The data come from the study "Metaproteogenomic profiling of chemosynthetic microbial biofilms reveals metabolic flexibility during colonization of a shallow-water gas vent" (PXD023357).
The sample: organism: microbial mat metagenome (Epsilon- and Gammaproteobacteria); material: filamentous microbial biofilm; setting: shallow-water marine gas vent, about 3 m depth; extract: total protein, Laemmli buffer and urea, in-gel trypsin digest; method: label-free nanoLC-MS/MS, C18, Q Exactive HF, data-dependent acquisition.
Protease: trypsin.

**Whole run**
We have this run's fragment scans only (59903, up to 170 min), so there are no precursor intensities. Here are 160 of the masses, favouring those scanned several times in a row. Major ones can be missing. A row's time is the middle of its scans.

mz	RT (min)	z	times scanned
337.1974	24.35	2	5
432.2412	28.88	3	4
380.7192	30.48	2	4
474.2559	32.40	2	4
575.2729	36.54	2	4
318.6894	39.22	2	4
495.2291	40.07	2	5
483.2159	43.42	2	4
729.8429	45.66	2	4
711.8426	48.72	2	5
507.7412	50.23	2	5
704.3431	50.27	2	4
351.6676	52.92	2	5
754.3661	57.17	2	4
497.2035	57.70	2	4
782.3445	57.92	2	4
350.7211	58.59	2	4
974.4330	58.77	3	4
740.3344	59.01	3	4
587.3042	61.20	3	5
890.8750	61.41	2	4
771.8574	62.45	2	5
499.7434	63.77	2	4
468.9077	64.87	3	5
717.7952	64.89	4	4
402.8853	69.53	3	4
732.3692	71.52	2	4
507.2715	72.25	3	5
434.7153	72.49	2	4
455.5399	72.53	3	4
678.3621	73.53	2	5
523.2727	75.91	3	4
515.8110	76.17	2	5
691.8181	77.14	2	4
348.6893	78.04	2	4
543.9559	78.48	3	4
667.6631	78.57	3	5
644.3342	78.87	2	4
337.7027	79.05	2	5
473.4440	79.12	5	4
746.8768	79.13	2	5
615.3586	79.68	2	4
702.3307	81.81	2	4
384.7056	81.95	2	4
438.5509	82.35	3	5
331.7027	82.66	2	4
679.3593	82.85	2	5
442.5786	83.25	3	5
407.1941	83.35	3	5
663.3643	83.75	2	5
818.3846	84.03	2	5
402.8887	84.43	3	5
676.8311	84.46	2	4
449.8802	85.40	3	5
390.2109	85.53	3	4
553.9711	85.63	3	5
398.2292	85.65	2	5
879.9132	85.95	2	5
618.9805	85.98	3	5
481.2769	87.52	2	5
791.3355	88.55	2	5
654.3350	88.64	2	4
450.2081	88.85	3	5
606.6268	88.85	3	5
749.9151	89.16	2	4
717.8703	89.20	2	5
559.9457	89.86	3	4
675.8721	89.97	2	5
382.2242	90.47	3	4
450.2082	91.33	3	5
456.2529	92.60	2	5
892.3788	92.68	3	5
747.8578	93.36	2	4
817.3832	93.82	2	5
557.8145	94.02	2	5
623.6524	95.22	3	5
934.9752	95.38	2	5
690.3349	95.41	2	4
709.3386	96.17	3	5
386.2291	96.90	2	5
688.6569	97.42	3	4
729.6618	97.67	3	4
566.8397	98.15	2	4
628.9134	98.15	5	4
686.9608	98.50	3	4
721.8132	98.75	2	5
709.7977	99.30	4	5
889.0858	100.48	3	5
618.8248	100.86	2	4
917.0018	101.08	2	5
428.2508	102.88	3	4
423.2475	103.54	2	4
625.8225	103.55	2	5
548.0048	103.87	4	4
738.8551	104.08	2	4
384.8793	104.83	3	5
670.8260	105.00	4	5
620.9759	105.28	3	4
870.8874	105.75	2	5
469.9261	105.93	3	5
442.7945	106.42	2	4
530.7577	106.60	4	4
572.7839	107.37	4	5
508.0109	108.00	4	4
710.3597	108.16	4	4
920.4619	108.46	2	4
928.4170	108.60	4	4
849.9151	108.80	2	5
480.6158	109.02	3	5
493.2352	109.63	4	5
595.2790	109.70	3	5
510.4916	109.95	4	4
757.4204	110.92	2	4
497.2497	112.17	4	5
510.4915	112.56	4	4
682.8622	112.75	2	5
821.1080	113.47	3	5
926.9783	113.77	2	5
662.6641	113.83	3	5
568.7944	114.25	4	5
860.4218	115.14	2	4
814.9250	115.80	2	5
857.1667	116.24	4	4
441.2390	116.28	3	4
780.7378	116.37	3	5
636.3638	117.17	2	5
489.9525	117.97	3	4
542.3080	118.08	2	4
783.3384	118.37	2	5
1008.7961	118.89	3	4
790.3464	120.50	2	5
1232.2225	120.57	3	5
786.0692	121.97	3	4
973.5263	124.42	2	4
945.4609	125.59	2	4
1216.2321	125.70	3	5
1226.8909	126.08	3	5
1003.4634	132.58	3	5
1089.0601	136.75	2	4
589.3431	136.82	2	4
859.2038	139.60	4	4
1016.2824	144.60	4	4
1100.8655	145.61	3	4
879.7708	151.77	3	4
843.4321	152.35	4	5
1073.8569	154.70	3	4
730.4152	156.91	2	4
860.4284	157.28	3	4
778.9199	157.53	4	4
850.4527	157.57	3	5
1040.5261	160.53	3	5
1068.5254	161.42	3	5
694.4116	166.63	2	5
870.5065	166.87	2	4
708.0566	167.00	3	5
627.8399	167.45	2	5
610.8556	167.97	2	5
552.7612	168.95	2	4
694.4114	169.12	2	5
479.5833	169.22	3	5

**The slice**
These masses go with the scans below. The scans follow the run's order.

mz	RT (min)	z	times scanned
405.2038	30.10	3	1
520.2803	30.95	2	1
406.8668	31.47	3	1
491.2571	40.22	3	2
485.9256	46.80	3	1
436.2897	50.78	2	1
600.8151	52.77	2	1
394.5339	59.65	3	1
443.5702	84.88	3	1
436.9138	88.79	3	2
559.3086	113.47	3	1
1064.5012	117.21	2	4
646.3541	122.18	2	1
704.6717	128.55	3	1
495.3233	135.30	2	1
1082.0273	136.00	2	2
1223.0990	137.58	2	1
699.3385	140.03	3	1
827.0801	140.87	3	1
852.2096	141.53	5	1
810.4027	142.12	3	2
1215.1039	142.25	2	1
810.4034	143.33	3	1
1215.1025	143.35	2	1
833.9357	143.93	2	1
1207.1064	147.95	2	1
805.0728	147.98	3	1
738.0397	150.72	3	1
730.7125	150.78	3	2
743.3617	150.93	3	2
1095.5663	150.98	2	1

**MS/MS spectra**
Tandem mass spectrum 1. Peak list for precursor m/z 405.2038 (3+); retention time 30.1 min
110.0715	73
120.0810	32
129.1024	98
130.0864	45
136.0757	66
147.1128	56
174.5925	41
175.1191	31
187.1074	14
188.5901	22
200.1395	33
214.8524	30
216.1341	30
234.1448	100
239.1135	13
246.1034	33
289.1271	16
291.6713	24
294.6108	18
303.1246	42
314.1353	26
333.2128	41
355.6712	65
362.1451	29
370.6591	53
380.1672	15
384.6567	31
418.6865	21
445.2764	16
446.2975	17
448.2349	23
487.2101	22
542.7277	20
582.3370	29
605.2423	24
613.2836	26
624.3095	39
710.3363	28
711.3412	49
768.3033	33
Peak assignments:
234.1448 → y2
129.1024 → y1-H2O
110.0715 → immonium H
136.0757 → immonium Y
147.1128 → y1
130.0864 → y1-NH3
303.1246 → b5++
333.2128 → y3
246.1034 → b4++
768.3033 → b6
384.6567 → b6++
216.1341 → y2-H2O
605.2423 → b5
188.5901 → b3++
294.6108 → b5-NH3++
446.2975 → y4
187.1074 → int VS
239.1135 → b2
Proposed sequence: HTHDNYIVSK [high]

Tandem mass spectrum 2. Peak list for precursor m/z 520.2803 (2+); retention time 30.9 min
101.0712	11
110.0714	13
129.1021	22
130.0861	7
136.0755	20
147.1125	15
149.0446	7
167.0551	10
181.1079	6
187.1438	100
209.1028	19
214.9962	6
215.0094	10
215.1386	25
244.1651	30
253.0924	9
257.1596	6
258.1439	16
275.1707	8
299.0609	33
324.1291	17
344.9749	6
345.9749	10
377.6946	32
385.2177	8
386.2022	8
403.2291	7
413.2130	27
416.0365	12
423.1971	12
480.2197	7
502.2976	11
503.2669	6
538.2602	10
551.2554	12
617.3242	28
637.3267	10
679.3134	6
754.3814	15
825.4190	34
Peak assignments:
187.1438 → a2
825.4190 → y7
377.6946 → y6++
617.3242 → y5
413.2130 → y7++
215.1386 → b2
129.1021 → y1-H2O
209.1028 → int AH
324.1291 → int AHD
258.1439 → y2-NH3
754.3814 → y6
147.1125 → y1
110.0714 → immonium H
423.1971 → int AHDV
101.0712 → immonium Q
502.2976 → y4
637.3267 → b6
538.2602 → b5
253.0924 → int HD
275.1707 → y2
386.2022 → y3-NH3
385.2177 → y3-H2O
130.0861 → y1-NH3
403.2291 → y3
480.2197 → int HDVQ
257.1596 → y2-H2O
181.1079 → int AH-CO
Proposed sequence: TIAHDVQQK [high]

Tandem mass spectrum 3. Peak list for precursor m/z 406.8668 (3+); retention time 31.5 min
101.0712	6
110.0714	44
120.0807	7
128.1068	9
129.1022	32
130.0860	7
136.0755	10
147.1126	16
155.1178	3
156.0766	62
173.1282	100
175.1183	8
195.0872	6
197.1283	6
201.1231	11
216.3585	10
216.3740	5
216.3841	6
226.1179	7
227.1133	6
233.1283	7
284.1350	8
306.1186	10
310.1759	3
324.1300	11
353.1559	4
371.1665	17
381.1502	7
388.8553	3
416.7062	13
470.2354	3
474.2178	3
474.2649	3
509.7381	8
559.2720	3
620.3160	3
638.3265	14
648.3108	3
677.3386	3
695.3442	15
Peak assignments:
173.1282 → a2
156.0766 → y1
110.0714 → immonium H
371.1665 → y4
695.3442 → y8
638.3265 → y7
416.7062 → y9++
201.1231 → b2
324.1300 → int ADH
509.7381 → y11++
284.1350 → y3
381.1502 → int ADHG
226.1179 → int GPA
227.1133 → y2
195.0872 → int HG
353.1559 → y4-H2O
470.2354 → y5
474.2178 → y10++
620.3160 → y7-H2O
677.3386 → y8-H2O
559.2720 → y12++
Proposed sequence: TVADHGPAVSGAH [high]

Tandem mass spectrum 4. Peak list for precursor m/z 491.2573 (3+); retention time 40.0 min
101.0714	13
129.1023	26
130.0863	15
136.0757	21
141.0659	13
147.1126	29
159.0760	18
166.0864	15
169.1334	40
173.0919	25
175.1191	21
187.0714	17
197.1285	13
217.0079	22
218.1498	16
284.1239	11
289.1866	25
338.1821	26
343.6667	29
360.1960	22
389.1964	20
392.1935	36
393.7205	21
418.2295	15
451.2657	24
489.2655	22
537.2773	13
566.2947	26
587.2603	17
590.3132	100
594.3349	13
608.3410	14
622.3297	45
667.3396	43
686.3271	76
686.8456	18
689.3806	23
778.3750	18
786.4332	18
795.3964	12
Peak assignments:
590.3132 → y6
686.3271 → b6
622.3297 → b6-CH4SO
169.1334 → int PV-CO
392.1935 → b7++
343.6667 → b6++
147.1126 → y1
129.1023 → y1-H2O
289.1866 → y3
173.0919 → int TA
689.3806 → y7
489.2655 → y5
393.7205 → y8++
159.0760 → int GE-CO
686.8456 → y13++
786.4332 → y8
187.0714 → int GE
218.1498 → y2
130.0863 → y1-NH3
418.2295 → y4
197.1285 → int PV
284.1239 → int PGE
Proposed sequence: VM(+15.99)RPGEPVTAEAAK [high]

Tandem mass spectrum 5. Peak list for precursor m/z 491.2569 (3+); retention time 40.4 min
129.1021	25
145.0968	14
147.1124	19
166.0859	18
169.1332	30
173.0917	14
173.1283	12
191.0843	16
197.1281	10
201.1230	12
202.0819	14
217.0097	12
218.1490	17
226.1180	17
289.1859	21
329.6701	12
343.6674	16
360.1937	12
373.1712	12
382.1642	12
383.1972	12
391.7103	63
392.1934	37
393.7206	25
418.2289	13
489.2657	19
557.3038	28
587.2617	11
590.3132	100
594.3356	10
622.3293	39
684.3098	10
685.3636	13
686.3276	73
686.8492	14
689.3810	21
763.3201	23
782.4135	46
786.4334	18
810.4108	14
Same precursor as scan 4 and at about the same time. Recurring here: that scan's y3, y4, y5, y6, y7, y8, y8++ and y13++.
Peak assignments:
590.3132 → y6
686.3276 → b6
622.3293 → b6-CH4SO
392.1934 → b7++
169.1332 → int PV-CO
393.7206 → y8++
129.1021 → y1-H2O
689.3810 → y7
289.1859 → y3
147.1124 → y1
489.2657 → y5
786.4334 → y8
218.1490 → y2
343.6674 → b6++
145.0968 → y3++
173.0917 → int TA
686.8492 → y13++
418.2289 → y4
373.1712 → int TAEA
201.1230 → y2-NH3
197.1281 → int PV
Proposed sequence: VM(+15.99)RPGEPVTAEAAK [high]

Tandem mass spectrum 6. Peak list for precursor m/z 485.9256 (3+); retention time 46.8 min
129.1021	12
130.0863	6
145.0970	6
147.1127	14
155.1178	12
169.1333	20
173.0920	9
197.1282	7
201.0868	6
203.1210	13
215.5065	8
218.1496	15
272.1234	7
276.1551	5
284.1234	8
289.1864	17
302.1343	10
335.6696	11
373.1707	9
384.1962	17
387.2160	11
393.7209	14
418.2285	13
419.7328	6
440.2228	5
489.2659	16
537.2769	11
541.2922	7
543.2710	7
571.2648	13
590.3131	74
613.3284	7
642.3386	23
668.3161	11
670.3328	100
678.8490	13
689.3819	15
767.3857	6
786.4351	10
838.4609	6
Relative to scan 5, the neutral mass is about 15.99 Da lighter. Recurring here: that scan's y3, y3++, y4, y5, y6, y7, y8 and y8++. Moved by the same mass, divided by the ion's charge: scan 5's b6 to 670.3328, b6++ to 335.6696, b7++ to 384.1962, y13++ to 678.8490.
Peak assignments:
670.3328 → b6
590.3131 → y6
642.3386 → a6
169.1333 → int PV-CO
289.1864 → y3
384.1962 → b7++
489.2659 → y5
689.3819 → y7
218.1496 → y2
393.7209 → y8++
147.1127 → y1
678.8490 → y13++
418.2285 → y4
203.1210 → a2
129.1021 → y1-H2O
335.6696 → b6++
387.2160 → b3
786.4351 → y8
302.1343 → int TAE
173.0920 → int TA
373.1707 → int TAEA
284.1234 → int PGE
613.3284 → y12++
272.1234 → int AEA
197.1282 → int PV
541.2922 → b5
130.0863 → y1-NH3
201.0868 → int AE
145.0970 → y3++
767.3857 → b7
440.2228 → int RPGE
Proposed sequence: VMRPGEPVTAEAAK [high]

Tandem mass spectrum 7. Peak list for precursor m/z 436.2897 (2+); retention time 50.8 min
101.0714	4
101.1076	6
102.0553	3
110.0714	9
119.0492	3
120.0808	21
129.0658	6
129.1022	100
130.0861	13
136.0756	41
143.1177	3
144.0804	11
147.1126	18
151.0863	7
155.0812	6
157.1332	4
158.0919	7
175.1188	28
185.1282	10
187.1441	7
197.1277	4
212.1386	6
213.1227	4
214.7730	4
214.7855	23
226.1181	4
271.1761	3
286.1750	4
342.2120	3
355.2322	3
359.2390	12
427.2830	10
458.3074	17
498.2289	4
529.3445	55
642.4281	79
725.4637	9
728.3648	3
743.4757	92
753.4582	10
Peak assignments:
743.4757 → y7
642.4281 → y6
529.3445 → y5
175.1188 → y1
458.3074 → y4
359.2390 → y3
427.2830 → precursor-H2O++
185.1282 → int IA
725.4637 → y7-H2O
158.0919 → y1-NH3
212.1386 → b2-H2O
101.1076 → a1
213.1227 → b2-NH3
286.1750 → int TIA
157.1332 → int IA-CO
355.2322 → int IAVA
271.1761 → y2-NH3
342.2120 → y3-NH3
Proposed sequence: KTIAVALR [high]

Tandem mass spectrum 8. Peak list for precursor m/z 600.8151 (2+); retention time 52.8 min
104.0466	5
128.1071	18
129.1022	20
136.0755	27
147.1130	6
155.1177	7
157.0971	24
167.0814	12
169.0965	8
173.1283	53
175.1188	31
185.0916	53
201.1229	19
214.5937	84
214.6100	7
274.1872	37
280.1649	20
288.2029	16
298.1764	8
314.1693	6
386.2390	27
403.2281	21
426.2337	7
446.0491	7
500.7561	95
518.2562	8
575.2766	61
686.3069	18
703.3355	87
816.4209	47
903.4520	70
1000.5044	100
Peak assignments:
1000.5044 → y9
500.7561 → y9++
703.3355 → y6
903.4520 → y8
575.2766 → y5
173.1283 → a2
185.0916 → int PS
816.4209 → y7
274.1872 → y2
175.1188 → y1
157.0971 → int PS-CO
403.2281 → y3
280.1649 → b3-H2O
201.1229 → b2
686.3069 → y6-NH3
167.0814 → int PS-H2O
298.1764 → b3
518.2562 → y4
426.2337 → int PSIQ
Proposed sequence: VTPSIQGDEVR [high]

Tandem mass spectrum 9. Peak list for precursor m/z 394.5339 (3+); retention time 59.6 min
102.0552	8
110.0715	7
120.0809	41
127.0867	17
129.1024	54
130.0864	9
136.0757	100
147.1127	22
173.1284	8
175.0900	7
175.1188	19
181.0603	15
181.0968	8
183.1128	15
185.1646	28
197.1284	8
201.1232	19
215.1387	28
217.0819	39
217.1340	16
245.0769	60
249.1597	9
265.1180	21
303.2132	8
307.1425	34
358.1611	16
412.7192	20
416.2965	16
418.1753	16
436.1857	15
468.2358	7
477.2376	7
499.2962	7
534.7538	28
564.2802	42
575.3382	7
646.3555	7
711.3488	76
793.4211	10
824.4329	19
Peak assignments:
711.3488 → y5
245.0769 → int DE
129.1024 → y1-H2O
564.2802 → y4
120.0809 → immonium F
217.0819 → int DE-CO
307.1425 → y2
534.7538 → y8++
147.1127 → y1
412.7192 → y6++
201.1232 → a2
824.4329 → y6
358.1611 → b3
418.1753 → y3-H2O
436.1857 → y3
130.0864 → y1-NH3
102.0552 → immonium E
468.2358 → y7-H2O++
477.2376 → y7++
Proposed sequence: LDEIFKEC(+57.02)K [high]

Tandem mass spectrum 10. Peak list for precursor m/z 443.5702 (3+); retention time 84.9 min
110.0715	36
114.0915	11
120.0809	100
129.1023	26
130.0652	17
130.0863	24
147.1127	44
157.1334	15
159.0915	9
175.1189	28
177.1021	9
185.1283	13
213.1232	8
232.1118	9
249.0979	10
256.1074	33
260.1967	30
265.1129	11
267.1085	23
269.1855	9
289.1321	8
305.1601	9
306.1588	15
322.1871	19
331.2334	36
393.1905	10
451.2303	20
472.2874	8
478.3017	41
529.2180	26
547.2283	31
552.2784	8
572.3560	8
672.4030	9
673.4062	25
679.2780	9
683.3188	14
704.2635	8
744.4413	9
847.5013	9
Peak assignments:
120.0809 → immonium F
147.1127 → y1
478.3017 → y4
331.2334 → y3
110.0715 → immonium H
260.1967 → y2
129.1023 → y1-H2O
130.0863 → y1-NH3
267.1085 → int EH
157.1334 → int AL-CO
185.1283 → int AL
249.0979 → int EH-H2O
847.5013 → y8
Proposed sequence: NTEHAANLFALK [fairly high]

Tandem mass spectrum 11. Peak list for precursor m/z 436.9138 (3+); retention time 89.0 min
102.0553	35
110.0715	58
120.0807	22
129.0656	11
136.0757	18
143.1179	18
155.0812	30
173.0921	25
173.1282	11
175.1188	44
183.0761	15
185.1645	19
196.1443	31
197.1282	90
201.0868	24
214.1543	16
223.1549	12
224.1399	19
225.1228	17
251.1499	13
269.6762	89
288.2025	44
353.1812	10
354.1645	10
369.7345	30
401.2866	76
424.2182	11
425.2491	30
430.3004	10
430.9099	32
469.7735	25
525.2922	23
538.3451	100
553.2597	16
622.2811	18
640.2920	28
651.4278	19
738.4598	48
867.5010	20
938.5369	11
Peak assignments:
538.3451 → y4
269.6762 → y4++
401.2866 → y3
110.0715 → immonium H
738.4598 → y6
288.2025 → y2
175.1188 → y1
102.0553 → immonium E
430.9099 → precursor-H2O+++
425.2491 → y7-H2O++
369.7345 → y6++
640.2920 → b6-H2O
173.0921 → int EA-CO
469.7735 → y8++
201.0868 → int EA
525.2922 → y9-H2O++
867.5010 → y7
651.4278 → y5
224.1399 → b2-H2O
225.1228 → b2-NH3
214.1543 → a2
553.2597 → b5-H2O
183.0761 → int EA-H2O
251.1499 → int IH
223.1549 → int IH-CO
938.5369 → y8
424.2182 → b4-H2O
353.1812 → b3-H2O
354.1645 → b3-NH3
Proposed sequence: QLEAESIHILR [high]

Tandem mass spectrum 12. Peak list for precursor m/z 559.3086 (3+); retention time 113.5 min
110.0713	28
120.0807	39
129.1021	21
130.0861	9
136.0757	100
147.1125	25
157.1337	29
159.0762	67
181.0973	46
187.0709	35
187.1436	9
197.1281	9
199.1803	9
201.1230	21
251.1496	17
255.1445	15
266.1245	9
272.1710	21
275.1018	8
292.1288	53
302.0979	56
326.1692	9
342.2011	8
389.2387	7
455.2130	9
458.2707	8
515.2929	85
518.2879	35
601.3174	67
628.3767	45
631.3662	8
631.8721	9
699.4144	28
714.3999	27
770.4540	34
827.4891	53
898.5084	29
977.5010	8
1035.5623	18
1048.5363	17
Peak assignments:
515.2929 → y5
601.3174 → b12-NH3++
159.0762 → a2
302.0979 → b3
628.3767 → y6
187.0709 → b2
518.2879 → y10++
770.4540 → y8
898.5084 → y9
699.4144 → y7
110.0713 → immonium H
272.1710 → y2
1035.5623 → y10
1048.5363 → b10
251.1496 → int LH
255.1445 → y2-NH3
631.8721 → y12++ M+1
197.1281 → int VP
266.1245 → int HQ
977.5010 → b9
458.2707 → y4
342.2011 → int DII
631.3662 → y12++
Proposed sequence: N(+0.98)ADIILHQAALGSVPR [fairly high]

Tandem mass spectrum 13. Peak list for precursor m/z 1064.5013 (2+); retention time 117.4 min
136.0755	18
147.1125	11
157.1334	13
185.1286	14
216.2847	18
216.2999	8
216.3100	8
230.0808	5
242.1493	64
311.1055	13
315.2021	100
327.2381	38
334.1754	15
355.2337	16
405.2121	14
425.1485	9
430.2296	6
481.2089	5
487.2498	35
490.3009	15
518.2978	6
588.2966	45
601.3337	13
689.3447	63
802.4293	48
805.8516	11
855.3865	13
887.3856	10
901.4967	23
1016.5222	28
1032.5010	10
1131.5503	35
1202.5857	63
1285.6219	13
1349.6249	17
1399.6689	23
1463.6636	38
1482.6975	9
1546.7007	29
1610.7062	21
Peak assignments:
315.2021 → y3
242.1493 → b3
1202.5857 → y12
689.3447 → y7
802.4293 → y8
588.2966 → y6
1463.6636 → y14
327.2381 → a4
1131.5503 → y11
487.2498 → y5
1546.7007 → y15-CH4SO
1016.5222 → y10
901.4967 → y9
1399.6689 → y14-CH4SO
1610.7062 → y15
136.0755 → immonium Y
1349.6249 → y13
355.2337 → b4
334.1754 → int GLY
490.3009 → a5
185.1286 → b2
1285.6219 → y13-CH4SO
157.1334 → a2
855.3865 → y16-CH4SO++
311.1055 → int YM(+15.99)
601.3337 → b6-CH4SO
147.1125 → y1
805.8516 → y15++
887.3856 → y16++
1032.5010 → precursor-CH4SO++
425.1485 → int YM(+15.99)N
518.2978 → b5
430.2296 → y4
481.2089 → int GLYM(+15.99)
Proposed sequence: ALGLYM(+15.99)NM(+15.99)ADDVLTTGDPAK [high]

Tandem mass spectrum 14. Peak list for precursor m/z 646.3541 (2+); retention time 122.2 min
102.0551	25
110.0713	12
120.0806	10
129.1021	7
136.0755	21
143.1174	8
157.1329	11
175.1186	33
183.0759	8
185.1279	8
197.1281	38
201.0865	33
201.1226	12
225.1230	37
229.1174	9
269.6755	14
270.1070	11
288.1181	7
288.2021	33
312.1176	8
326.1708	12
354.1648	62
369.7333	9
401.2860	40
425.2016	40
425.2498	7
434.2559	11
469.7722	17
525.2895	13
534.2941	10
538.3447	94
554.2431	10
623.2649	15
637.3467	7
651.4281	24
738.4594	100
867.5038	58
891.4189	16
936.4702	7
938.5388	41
Compared with scan 11, this peptide measures about 17.03 Da lighter. The peaks in common include that scan's y3, y4, y5, y6, y6++, y7, y8 and y8++.
Peak assignments:
738.4594 → y6
538.3447 → y4
354.1648 → b3
867.5038 → y7
938.5388 → y8
401.2860 → y3
425.2016 → b4
197.1281 → a2
225.1230 → b2
201.0865 → int EA
175.1186 → y1
288.2021 → y2
102.0551 → immonium E
651.4281 → y5
469.7722 → y8++
891.4189 → b8
623.2649 → b6-H2O
525.2895 → y9-H2O++
326.1708 → a3
110.0713 → immonium H
201.1226 → int SI
270.1070 → int AES-H2O
434.2559 → y7++
534.2941 → y9++
554.2431 → b5
369.7333 → y6++
183.0759 → int EA-H2O
425.2498 → y7-H2O++
288.1181 → int AES
637.3467 → precursor-H2O++
Proposed sequence: (-17.03)-QLEAESIHILR [high]

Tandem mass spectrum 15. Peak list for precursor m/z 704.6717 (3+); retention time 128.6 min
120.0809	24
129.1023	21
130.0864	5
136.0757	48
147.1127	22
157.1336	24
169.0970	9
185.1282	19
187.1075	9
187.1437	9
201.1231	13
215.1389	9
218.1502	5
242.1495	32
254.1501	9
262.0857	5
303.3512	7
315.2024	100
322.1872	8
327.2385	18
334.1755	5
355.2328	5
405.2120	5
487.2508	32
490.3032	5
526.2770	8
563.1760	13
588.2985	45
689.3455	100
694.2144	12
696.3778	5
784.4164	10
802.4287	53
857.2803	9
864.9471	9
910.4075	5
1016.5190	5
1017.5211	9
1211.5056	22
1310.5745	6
Against scan 13, this peptide measures about 15.99 Da lighter. Recurring here: scan 13's b4, y1, y3, y5, y6, y7, y8 and y10.
Peak assignments:
689.3455 → y7
315.2024 → y3
802.4287 → y8
136.0757 → immonium Y
588.2985 → y6
242.1495 → b3
487.2508 → y5
157.1336 → a2
1211.5056 → b11
147.1127 → y1
129.1023 → y1-H2O
185.1282 → b2
327.2385 → a4
201.1231 → y2-NH3
784.4164 → y8-H2O
187.1437 → int LT-CO
215.1389 → int LT
169.0970 → int PA
1310.5745 → b12
910.4075 → b8
334.1755 → int GLY
218.1502 → y2
130.0864 → y1-NH3
1016.5190 → y10
355.2328 → b4
262.0857 → int NM(+15.99)
Proposed sequence: ALGLYMNM(+15.99)ADDVLTTGDPAK [low] / ALGLYM(+15.99)NMADDVLTTGDPAK [low]

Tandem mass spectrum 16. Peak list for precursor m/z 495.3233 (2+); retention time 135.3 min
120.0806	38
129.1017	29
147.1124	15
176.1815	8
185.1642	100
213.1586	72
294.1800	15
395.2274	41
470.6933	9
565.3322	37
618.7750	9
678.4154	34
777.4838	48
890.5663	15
Peak assignments:
185.1642 → a2
213.1586 → b2
777.4838 → y7
395.2274 → y3
120.0806 → immonium F
565.3322 → y5
678.4154 → y6
129.1017 → y1-H2O
294.1800 → y2
890.5663 → y8
147.1124 → y1
Proposed sequence: VLVLGITFK [high]

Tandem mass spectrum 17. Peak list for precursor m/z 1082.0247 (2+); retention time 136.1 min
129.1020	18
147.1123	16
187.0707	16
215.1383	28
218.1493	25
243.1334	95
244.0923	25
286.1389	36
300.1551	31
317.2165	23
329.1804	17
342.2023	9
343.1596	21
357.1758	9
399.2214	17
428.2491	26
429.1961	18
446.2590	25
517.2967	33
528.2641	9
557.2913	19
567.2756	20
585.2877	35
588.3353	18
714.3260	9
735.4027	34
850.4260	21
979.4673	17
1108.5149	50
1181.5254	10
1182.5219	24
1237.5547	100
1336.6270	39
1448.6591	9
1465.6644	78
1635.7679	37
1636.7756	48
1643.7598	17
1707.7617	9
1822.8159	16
Peak assignments:
1237.5547 → y11
243.1334 → b2
1465.6644 → y13
1108.5149 → y10
1636.7756 → y15 M+1
1336.6270 → y12
1635.7679 → y15
286.1389 → int EVG
585.2877 → b6
735.4027 → y7
517.2967 → y5
300.1551 → int EGI
215.1383 → a2
428.2491 → y4-H2O
218.1493 → y2
446.2590 → y4
244.0923 → int GEG
317.2165 → y3
850.4260 → y8
343.1596 → int VGEG
567.2756 → b6-H2O
557.2913 → a6
429.1961 → int EGIE
129.1020 → y1-H2O
588.3353 → y6
979.4673 → y9
399.2214 → b4
187.0707 → int GE
147.1123 → y1
342.2023 → b3
357.1758 → int GEGI
528.2641 → b5
Proposed sequence: LEVGEGIEVEEEDFAAEVAK [high]

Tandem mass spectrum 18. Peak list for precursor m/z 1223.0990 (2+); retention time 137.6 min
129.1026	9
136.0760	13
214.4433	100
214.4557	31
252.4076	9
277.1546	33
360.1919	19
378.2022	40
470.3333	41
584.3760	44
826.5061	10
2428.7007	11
Peak assignments:
584.3760 → y5
470.3333 → y4
378.2022 → b3
277.1546 → b2
360.1919 → b3-H2O
136.0760 → immonium Y
826.5061 → y7
129.1026 → y1-H2O
Proposed sequence: LYTLYM(+15.99)ENDAEM(+15.99)IEINPLIK [fairly high]

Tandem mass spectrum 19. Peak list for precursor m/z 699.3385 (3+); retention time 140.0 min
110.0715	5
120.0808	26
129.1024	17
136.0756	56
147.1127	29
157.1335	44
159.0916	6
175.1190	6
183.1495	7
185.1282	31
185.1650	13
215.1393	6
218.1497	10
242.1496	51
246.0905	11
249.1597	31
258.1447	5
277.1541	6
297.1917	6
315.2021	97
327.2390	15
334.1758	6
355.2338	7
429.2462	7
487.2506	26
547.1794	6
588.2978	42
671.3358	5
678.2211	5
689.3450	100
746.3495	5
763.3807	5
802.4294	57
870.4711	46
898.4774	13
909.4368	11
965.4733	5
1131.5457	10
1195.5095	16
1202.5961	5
Relative to scan 13, the neutral mass is about 31.99 Da lighter. Recurring here: scan 13's y1, y3, y5, y6, y7, y8, y11 and y12.
Peak assignments:
689.3450 → y7
315.2021 → y3
802.4294 → y8
136.0756 → immonium Y
242.1496 → b3
157.1335 → a2
588.2978 → y6
185.1282 → b2
249.1597 → int LY-CO
147.1127 → y1
487.2506 → y5
129.1024 → y1-H2O
1195.5095 → b11
327.2390 → a4
246.0905 → int MN
1131.5457 → y11
218.1497 → y2
355.2338 → b4
277.1541 → int LY
215.1393 → int LT
297.1917 → y3-H2O
334.1758 → int GLY
671.3358 → y7-H2O
763.3807 → b7
1202.5961 → y12
746.3495 → b7-NH3
Proposed sequence: ALGLYMNMADDVLTTGDPAK [high]

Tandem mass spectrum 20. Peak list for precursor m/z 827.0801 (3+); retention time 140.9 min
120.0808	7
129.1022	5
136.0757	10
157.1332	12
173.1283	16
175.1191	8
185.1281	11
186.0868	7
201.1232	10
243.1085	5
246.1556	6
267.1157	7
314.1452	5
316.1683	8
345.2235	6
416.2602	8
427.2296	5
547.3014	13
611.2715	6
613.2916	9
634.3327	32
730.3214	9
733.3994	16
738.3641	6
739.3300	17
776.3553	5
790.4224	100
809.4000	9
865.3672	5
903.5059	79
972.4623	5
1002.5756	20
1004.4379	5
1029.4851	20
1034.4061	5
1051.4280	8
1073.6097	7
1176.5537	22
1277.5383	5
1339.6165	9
Peak assignments:
790.4224 → y8
903.5059 → y9
634.3327 → y6
1002.5756 → y10
173.1283 → a2
733.3994 → y7
547.3014 → y5
136.0757 → immonium Y
201.1232 → b2
1051.4280 → b10
416.2602 → y4
175.1191 → y1
186.0868 → int AN
1073.6097 → y11
246.1556 → y2
345.2235 → y3
865.3672 → b8
1034.4061 → b10-NH3
243.1085 → int GAN
314.1452 → int GANA
Proposed sequence: SLDGTNNYGELGANAVLGVSMAVAR [high]

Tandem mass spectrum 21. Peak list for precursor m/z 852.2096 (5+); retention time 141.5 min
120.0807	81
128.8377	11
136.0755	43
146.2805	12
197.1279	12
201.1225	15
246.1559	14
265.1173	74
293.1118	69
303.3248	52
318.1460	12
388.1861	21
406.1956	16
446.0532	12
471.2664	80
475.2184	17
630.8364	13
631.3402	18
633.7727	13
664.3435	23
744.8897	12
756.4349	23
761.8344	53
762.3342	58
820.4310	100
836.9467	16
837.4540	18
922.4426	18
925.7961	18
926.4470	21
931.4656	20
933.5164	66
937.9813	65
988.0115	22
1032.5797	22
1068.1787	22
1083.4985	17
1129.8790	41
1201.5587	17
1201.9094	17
Peak assignments:
120.0807 → immonium F
471.2664 → y4
265.1173 → a2
293.1118 → b2
937.9813 → y16++
136.0755 → immonium Y
388.1861 → b3-H2O
837.4540 → y14++ M+1
631.3402 → y10++ M+1
925.7961 → y24+++
406.1956 → b3
836.9467 → y14++
201.1225 → int VT
246.1559 → y2
630.8364 → y10++
744.8897 → y12++
Proposed sequence: EYIFTSESVTEGHPDKM(+15.99)ADQVSDAILDYIIERDPQAR with an M+2 precursor [medium]

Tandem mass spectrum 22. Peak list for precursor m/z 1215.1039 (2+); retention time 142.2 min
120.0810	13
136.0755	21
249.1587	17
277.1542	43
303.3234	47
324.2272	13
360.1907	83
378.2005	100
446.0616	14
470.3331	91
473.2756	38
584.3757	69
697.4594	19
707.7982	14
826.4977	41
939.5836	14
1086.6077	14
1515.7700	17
Against scan 18, this peptide measures about 15.99 Da lighter. Recurring here: that scan's b2, b3, y4, y5 and y7.
Peak assignments:
378.2005 → b3
470.3331 → y4
360.1907 → b3-H2O
584.3757 → y5
277.1542 → b2
826.4977 → y7
473.2756 → b4-H2O
136.0755 → immonium Y
697.4594 → y6
249.1587 → a2
1515.7700 → y13
939.5836 → y8
324.2272 → int PLI
Proposed sequence: LYTLYMENDAEM(+15.99)IEINPLIK [fairly high]

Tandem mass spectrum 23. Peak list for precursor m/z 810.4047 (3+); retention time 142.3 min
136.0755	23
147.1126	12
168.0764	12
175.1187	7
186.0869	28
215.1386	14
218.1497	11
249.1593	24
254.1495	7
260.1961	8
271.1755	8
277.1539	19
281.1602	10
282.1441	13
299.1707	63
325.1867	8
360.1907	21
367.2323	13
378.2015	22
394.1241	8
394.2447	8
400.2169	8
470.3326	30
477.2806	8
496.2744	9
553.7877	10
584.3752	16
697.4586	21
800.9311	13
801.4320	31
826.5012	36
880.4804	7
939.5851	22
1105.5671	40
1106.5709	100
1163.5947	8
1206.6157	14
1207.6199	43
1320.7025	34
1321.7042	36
Same neutral mass as scan 22, in a different charge state and at about the same time. Shared peaks include that scan's b2, b3, y4, y5, y6, y7 and y8.
Peak assignments:
826.5012 → y7
470.3326 → y4
249.1593 → a2
136.0755 → immonium Y
939.5851 → y8
378.2015 → b3
360.1907 → b3-H2O
697.4586 → y6
277.1539 → b2
584.3752 → y5
147.1126 → y1
325.1867 → int INP
260.1961 → y2
Proposed sequence: LYTLYMENDAEM(+15.99)IEINPLIK [low] / LYTLYM(+15.99)ENDAEMIEINPLIK [very low]

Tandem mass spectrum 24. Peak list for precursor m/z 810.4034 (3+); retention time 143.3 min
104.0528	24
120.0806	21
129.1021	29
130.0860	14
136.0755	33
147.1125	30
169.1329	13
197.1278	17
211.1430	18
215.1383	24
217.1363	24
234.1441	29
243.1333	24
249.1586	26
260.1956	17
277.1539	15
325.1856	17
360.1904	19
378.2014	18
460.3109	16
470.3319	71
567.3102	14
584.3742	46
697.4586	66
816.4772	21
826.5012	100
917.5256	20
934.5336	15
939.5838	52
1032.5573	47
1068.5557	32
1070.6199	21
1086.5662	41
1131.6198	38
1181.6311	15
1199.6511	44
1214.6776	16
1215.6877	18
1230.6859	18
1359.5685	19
Same neutral mass as scan 22, in a different charge state. A modification may sit on another residue here, which would move the fragments between the two sites. Recurring here: that scan's b2, b3, y4, y5, y6, y7 and y8.
Peak assignments:
826.5012 → y7
470.3319 → y4
697.4586 → y6
939.5838 → y8
584.3742 → y5
136.0755 → immonium Y
147.1125 → y1
129.1021 → y1-H2O
249.1586 → a2
104.0528 → immonium M
243.1333 → int IE
215.1383 → int TL
1070.6199 → y9
360.1904 → b3-H2O
1359.5685 → b11
378.2014 → b3
211.1430 → int PL
197.1278 → int TL-H2O
325.1856 → int INP
260.1956 → y2
277.1539 → b2
130.0860 → y1-NH3
Proposed sequence: LYTLYM(+15.99)ENDAEMIEINPLIK [high]

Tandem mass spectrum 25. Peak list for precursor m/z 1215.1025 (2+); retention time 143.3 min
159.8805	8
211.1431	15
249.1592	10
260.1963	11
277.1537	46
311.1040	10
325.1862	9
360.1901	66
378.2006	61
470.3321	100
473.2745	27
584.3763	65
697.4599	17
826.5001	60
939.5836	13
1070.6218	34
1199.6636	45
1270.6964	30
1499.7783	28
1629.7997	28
Same neutral mass as scan 24, in a different charge state and at about the same time. The peaks in common include that scan's b3, y2, y4, y5, y6, y7, y8 and y9.
Peak assignments:
470.3321 → y4
360.1901 → b3-H2O
584.3763 → y5
378.2006 → b3
826.5001 → y7
277.1537 → b2
1199.6636 → y10
1070.6218 → y9
1270.6964 → y11
1499.7783 → y13
473.2745 → b4-H2O
697.4599 → y6
211.1431 → int PL
939.5836 → y8
260.1963 → y2
249.1592 → a2
311.1040 → int YM(+15.99)
325.1862 → int INP
Proposed sequence: LYTLYM(+15.99)ENDAEMIEINPLIK [high]

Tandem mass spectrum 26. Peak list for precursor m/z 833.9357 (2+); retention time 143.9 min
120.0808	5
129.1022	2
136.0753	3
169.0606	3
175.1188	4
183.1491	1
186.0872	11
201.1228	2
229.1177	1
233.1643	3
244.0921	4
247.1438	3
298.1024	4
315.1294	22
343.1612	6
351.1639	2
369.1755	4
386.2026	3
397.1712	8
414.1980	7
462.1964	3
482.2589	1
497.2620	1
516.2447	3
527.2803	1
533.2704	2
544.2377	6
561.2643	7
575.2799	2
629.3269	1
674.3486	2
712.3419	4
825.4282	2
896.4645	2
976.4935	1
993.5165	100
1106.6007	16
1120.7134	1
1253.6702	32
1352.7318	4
Peak assignments:
993.5165 → y8
1253.6702 → y10
315.1294 → b3
1106.6007 → y9
186.0872 → b2
397.1712 → b4-NH3
414.1980 → b4
561.2643 → b5
343.1612 → int NEV
544.2377 → b5-NH3
120.0808 → immonium F
1352.7318 → y11
298.1024 → b3-NH3
175.1188 → y1
244.0921 → int NE
712.3419 → y5
169.0606 → b2-NH3
136.0753 → immonium Y
247.1438 → int VF
386.2026 → a4
674.3486 → b6
825.4282 → y6
533.2704 → a5
896.4645 → y7
201.1228 → int EV-CO
497.2620 → y8++
229.1177 → int EV
976.4935 → y8-NH3
Proposed sequence: ANEVFIPAIC(+57.02)YLTR [high]

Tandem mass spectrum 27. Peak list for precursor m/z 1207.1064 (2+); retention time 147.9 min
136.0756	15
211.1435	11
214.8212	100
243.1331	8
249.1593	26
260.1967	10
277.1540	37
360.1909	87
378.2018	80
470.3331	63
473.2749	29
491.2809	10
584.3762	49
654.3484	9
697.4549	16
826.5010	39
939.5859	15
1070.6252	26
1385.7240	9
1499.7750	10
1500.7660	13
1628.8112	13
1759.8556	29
Compared with scan 24, this peptide measures about 15.99 Da lighter. Shared peaks include that scan's b3, y2, y4, y5, y6, y7, y8 and y9.
Peak assignments:
360.1909 → b3-H2O
378.2018 → b3
470.3331 → y4
584.3762 → y5
826.5010 → y7
277.1540 → b2
1759.8556 → y15
473.2749 → b4-H2O
249.1593 → a2
1070.6252 → y9
697.4549 → y6
136.0756 → immonium Y
939.5859 → y8
1500.7660 → y13 M+1
1628.8112 → y14
211.1435 → int PL
1499.7750 → y13
260.1967 → y2
491.2809 → b4
1385.7240 → y12
654.3484 → b5
243.1331 → int IE
Proposed sequence: LYTLYMENDAEMIEINPLIK [high]

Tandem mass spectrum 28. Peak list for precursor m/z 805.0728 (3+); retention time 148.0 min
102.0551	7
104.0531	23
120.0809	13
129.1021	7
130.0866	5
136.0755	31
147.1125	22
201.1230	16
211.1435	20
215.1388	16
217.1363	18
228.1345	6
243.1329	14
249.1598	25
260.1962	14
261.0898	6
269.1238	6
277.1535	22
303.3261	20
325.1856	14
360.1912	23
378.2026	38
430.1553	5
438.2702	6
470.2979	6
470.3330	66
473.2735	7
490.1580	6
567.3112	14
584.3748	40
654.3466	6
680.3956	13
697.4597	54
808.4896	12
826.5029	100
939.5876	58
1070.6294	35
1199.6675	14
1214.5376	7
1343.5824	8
Same neutral mass as scan 27, in a different charge state and at about the same time. The peaks in common include scan 27's b5, y2, y4, y5, y6, y7, y8 and y9.
Peak assignments:
826.5029 → y7
470.3330 → y4
939.5876 → y8
697.4597 → y6
584.3748 → y5
378.2026 → b3
1070.6294 → y9
136.0755 → immonium Y
249.1598 → a2
360.1912 → b3-H2O
104.0531 → immonium M
277.1535 → b2
147.1125 → y1
211.1435 → int PL
215.1388 → int TL
243.1329 → int IE
260.1962 → y2
325.1856 → int INP
1199.6675 → y10
808.4896 → y7-H2O
1343.5824 → b11
102.0551 → immonium E
129.1021 → y1-H2O
473.2735 → b4-H2O
1214.5376 → b10
261.0898 → int ME
654.3466 → b5
228.1345 → int IN
438.2702 → int INPL
490.1580 → int MEND
470.2979 → y8++
130.0866 → y1-NH3
430.1553 → int ENDA
Proposed sequence: LYTLYMENDAEMIEINPLIK [high]

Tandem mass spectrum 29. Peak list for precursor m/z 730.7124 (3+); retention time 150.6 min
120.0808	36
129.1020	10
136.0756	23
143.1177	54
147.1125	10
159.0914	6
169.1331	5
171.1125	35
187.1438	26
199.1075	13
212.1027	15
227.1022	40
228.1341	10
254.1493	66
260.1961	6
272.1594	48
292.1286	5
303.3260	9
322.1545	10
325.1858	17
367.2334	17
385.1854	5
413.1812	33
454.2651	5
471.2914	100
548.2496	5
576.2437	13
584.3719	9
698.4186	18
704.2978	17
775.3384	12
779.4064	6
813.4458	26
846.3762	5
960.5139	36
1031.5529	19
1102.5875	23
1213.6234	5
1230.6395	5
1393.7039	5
Peak assignments:
471.2914 → y4
254.1493 → b3-H2O
143.1177 → a2
272.1594 → b3
227.1022 → int PE
120.0808 → immonium F
960.5139 → y8
171.1125 → b2
413.1812 → int PEW
813.4458 → y7
136.0756 → immonium Y
1102.5875 → y10
1031.5529 → y9
698.4186 → y6
704.2978 → int PEWYQ
367.2334 → b4-H2O
325.1858 → int NLP
212.1027 → int PN
199.1075 → int PE-CO
576.2437 → int PEWY
775.3384 → int PEWYQA
129.1020 → y1-H2O
147.1125 → y1
228.1341 → int NL
584.3719 → y5
159.0914 → immonium W
260.1961 → y2
779.4064 → b7-H2O
1213.6234 → y11-NH3
292.1286 → int YQ
454.2651 → y4-NH3
1393.7039 → y12
Proposed sequence: AVTIPEWYQAAFDNLPNLK [high]

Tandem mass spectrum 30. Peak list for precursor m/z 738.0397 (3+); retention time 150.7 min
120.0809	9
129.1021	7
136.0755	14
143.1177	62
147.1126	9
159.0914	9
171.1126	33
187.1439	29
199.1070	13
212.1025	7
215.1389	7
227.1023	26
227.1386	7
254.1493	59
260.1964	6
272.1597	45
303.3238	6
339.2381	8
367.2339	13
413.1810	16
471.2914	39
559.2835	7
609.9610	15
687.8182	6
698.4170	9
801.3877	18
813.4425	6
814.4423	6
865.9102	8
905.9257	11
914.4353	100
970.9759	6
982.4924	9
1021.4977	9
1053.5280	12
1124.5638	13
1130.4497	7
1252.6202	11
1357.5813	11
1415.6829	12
Relative to scan 29, this peptide measures about 21.98 Da heavier. Recurring here: that scan's b2, b3, y1, y2, y4 and y6. Moved by the same mass: that scan's y8 to 982.4924, y9 to 1053.5280, y10 to 1124.5638, y12 to 1415.6829.
Peak assignments:
914.4353 → y15++
143.1177 → a2
254.1493 → b3-H2O
272.1597 → b3
471.2914 → y4
171.1126 → b2
187.1439 → int TI-CO
227.1023 → int PE
801.3877 → y13++
413.1810 → int PEW
136.0755 → immonium Y
367.2339 → b4-H2O
199.1070 → int PE-CO
1124.5638 → y10
1053.5280 → y9
1415.6829 → y12
1252.6202 → y11
905.9257 → y15-NH3++
147.1126 → y1
120.0809 → immonium F
982.4924 → y8
1021.4977 → y17++
159.0914 → immonium W
698.4170 → y6
865.9102 → y14++
212.1025 → int PN
215.1389 → int TI
129.1021 → y1-H2O
970.9759 → y16++
260.1964 → y2
Proposed sequence: AVTIPEWYQAAFDNLPNLK + a sodium ion in place of a proton (+21.982 Da) (site open) [fairly high]

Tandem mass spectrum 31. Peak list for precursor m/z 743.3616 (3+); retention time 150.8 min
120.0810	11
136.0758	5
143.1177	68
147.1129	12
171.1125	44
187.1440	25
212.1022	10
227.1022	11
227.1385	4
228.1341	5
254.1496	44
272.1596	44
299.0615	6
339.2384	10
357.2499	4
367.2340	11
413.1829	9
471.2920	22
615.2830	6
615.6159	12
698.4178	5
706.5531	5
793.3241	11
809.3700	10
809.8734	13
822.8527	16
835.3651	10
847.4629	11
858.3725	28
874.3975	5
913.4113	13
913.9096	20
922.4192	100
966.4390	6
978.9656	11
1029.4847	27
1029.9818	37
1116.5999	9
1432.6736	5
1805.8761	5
Peak assignments:
922.4192 → y15++
143.1177 → a2
272.1596 → b3
171.1125 → b2
254.1496 → b3-H2O
1029.9818 → y17++ M+1
1029.4847 → y17++
471.2920 → y4
913.9096 → y15-NH3++
913.4113 → y15-H2O++
809.8734 → y13++ M+1
147.1129 → y1
120.0810 → immonium F
227.1022 → int PE
367.2340 → b4-H2O
978.9656 → y16++
212.1022 → int PN
809.3700 → y13++
413.1829 → int PEW
698.4178 → y6
136.0758 → immonium Y
228.1341 → int NL
Proposed sequence: AVTIPEWYQAAFDNLPNLK and a calcium ion in place of two protons (+37.947 Da), position not fixed by the fragments [low]

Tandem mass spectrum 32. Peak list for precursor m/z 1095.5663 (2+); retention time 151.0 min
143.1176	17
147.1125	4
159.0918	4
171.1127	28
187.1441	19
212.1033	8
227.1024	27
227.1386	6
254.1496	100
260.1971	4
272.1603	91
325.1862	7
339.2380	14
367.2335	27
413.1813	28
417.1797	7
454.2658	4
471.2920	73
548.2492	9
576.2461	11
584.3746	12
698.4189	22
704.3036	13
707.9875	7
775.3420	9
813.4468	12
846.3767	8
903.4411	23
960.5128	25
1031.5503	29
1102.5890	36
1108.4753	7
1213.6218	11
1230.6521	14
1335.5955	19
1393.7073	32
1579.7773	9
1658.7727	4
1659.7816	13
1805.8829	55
The same neutral mass as scan 29, at another charge and at about the same time. The peaks in common include scan 29's y4, y5, y6, y7, y8, y9, y10 and y12.
Peak assignments:
254.1496 → b3-H2O
272.1603 → b3
471.2920 → y4
1805.8829 → y15
1102.5890 → y10
1393.7073 → y12
1031.5503 → y9
171.1127 → b2
413.1813 → int PEW
367.2335 → b4-H2O
227.1024 → int PE
960.5128 → y8
903.4411 → y15++
698.4189 → y6
143.1176 → a2
1230.6521 → y11
704.3036 → int PEWYQ
813.4468 → y7
584.3746 → y5
1213.6218 → y11-NH3
576.2461 → int PEWY
775.3420 → int PEWYQA
1579.7773 → y13
212.1033 → int PN
325.1862 → int NLP
260.1971 → y2
159.0918 → immonium W
147.1125 → y1
454.2658 → y4-NH3
Proposed sequence: AVTIPEWYQAAFDNLPNLK [high]

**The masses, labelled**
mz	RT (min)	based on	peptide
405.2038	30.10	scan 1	HTHDNYIVSK
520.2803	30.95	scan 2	TIAHDVQQK
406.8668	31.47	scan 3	TVADHGPAVSGAH
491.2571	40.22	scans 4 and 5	VM(+15.99)RPGEPVTAEAAK
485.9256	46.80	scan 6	VMRPGEPVTAEAAK
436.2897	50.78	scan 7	KTIAVALR
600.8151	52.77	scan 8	VTPSIQGDEVR
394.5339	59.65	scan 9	LDEIFKEC(+57.02)K
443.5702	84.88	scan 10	NTEHAANLFALK
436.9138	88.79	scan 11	QLEAESIHILR
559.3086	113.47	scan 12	N(+0.98)ADIILHQAALGSVPR
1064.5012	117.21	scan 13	ALGLYM(+15.99)NM(+15.99)ADDVLTTGDPAK
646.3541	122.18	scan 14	(-17.03)-QLEAESIHILR
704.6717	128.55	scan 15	ALGLYMNM(+15.99)ADDVLTTGDPAK (site uncertain)
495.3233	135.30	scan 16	VLVLGITFK
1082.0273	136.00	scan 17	LEVGEGIEVEEEDFAAEVAK
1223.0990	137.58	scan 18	LYTLYM(+15.99)ENDAEM(+15.99)IEINPLIK
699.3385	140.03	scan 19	ALGLYMNMADDVLTTGDPAK
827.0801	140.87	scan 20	SLDGTNNYGELGANAVLGVSMAVAR
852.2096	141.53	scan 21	EYIFTSESVTEGHPDKM(+15.99)ADQVSDAILDYIIERDPQAR with an M+2 precursor (uncertain)
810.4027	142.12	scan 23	LYTLYMENDAEM(+15.99)IEINPLIK (site uncertain)
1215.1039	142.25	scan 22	LYTLYMENDAEM(+15.99)IEINPLIK
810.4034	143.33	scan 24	LYTLYM(+15.99)ENDAEMIEINPLIK
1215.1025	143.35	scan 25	LYTLYM(+15.99)ENDAEMIEINPLIK
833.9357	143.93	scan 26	ANEVFIPAIC(+57.02)YLTR
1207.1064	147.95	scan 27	LYTLYMENDAEMIEINPLIK
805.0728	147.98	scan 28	LYTLYMENDAEMIEINPLIK
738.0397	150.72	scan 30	AVTIPEWYQAAFDNLPNLK plus a sodium ion in place of a proton (+21.982 Da), site not determined
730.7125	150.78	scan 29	AVTIPEWYQAAFDNLPNLK
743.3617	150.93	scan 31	AVTIPEWYQAAFDNLPNLK with a calcium ion in place of two protons (+37.947 Da); the site is not settled (only a guess)
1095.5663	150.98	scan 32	AVTIPEWYQAAFDNLPNLK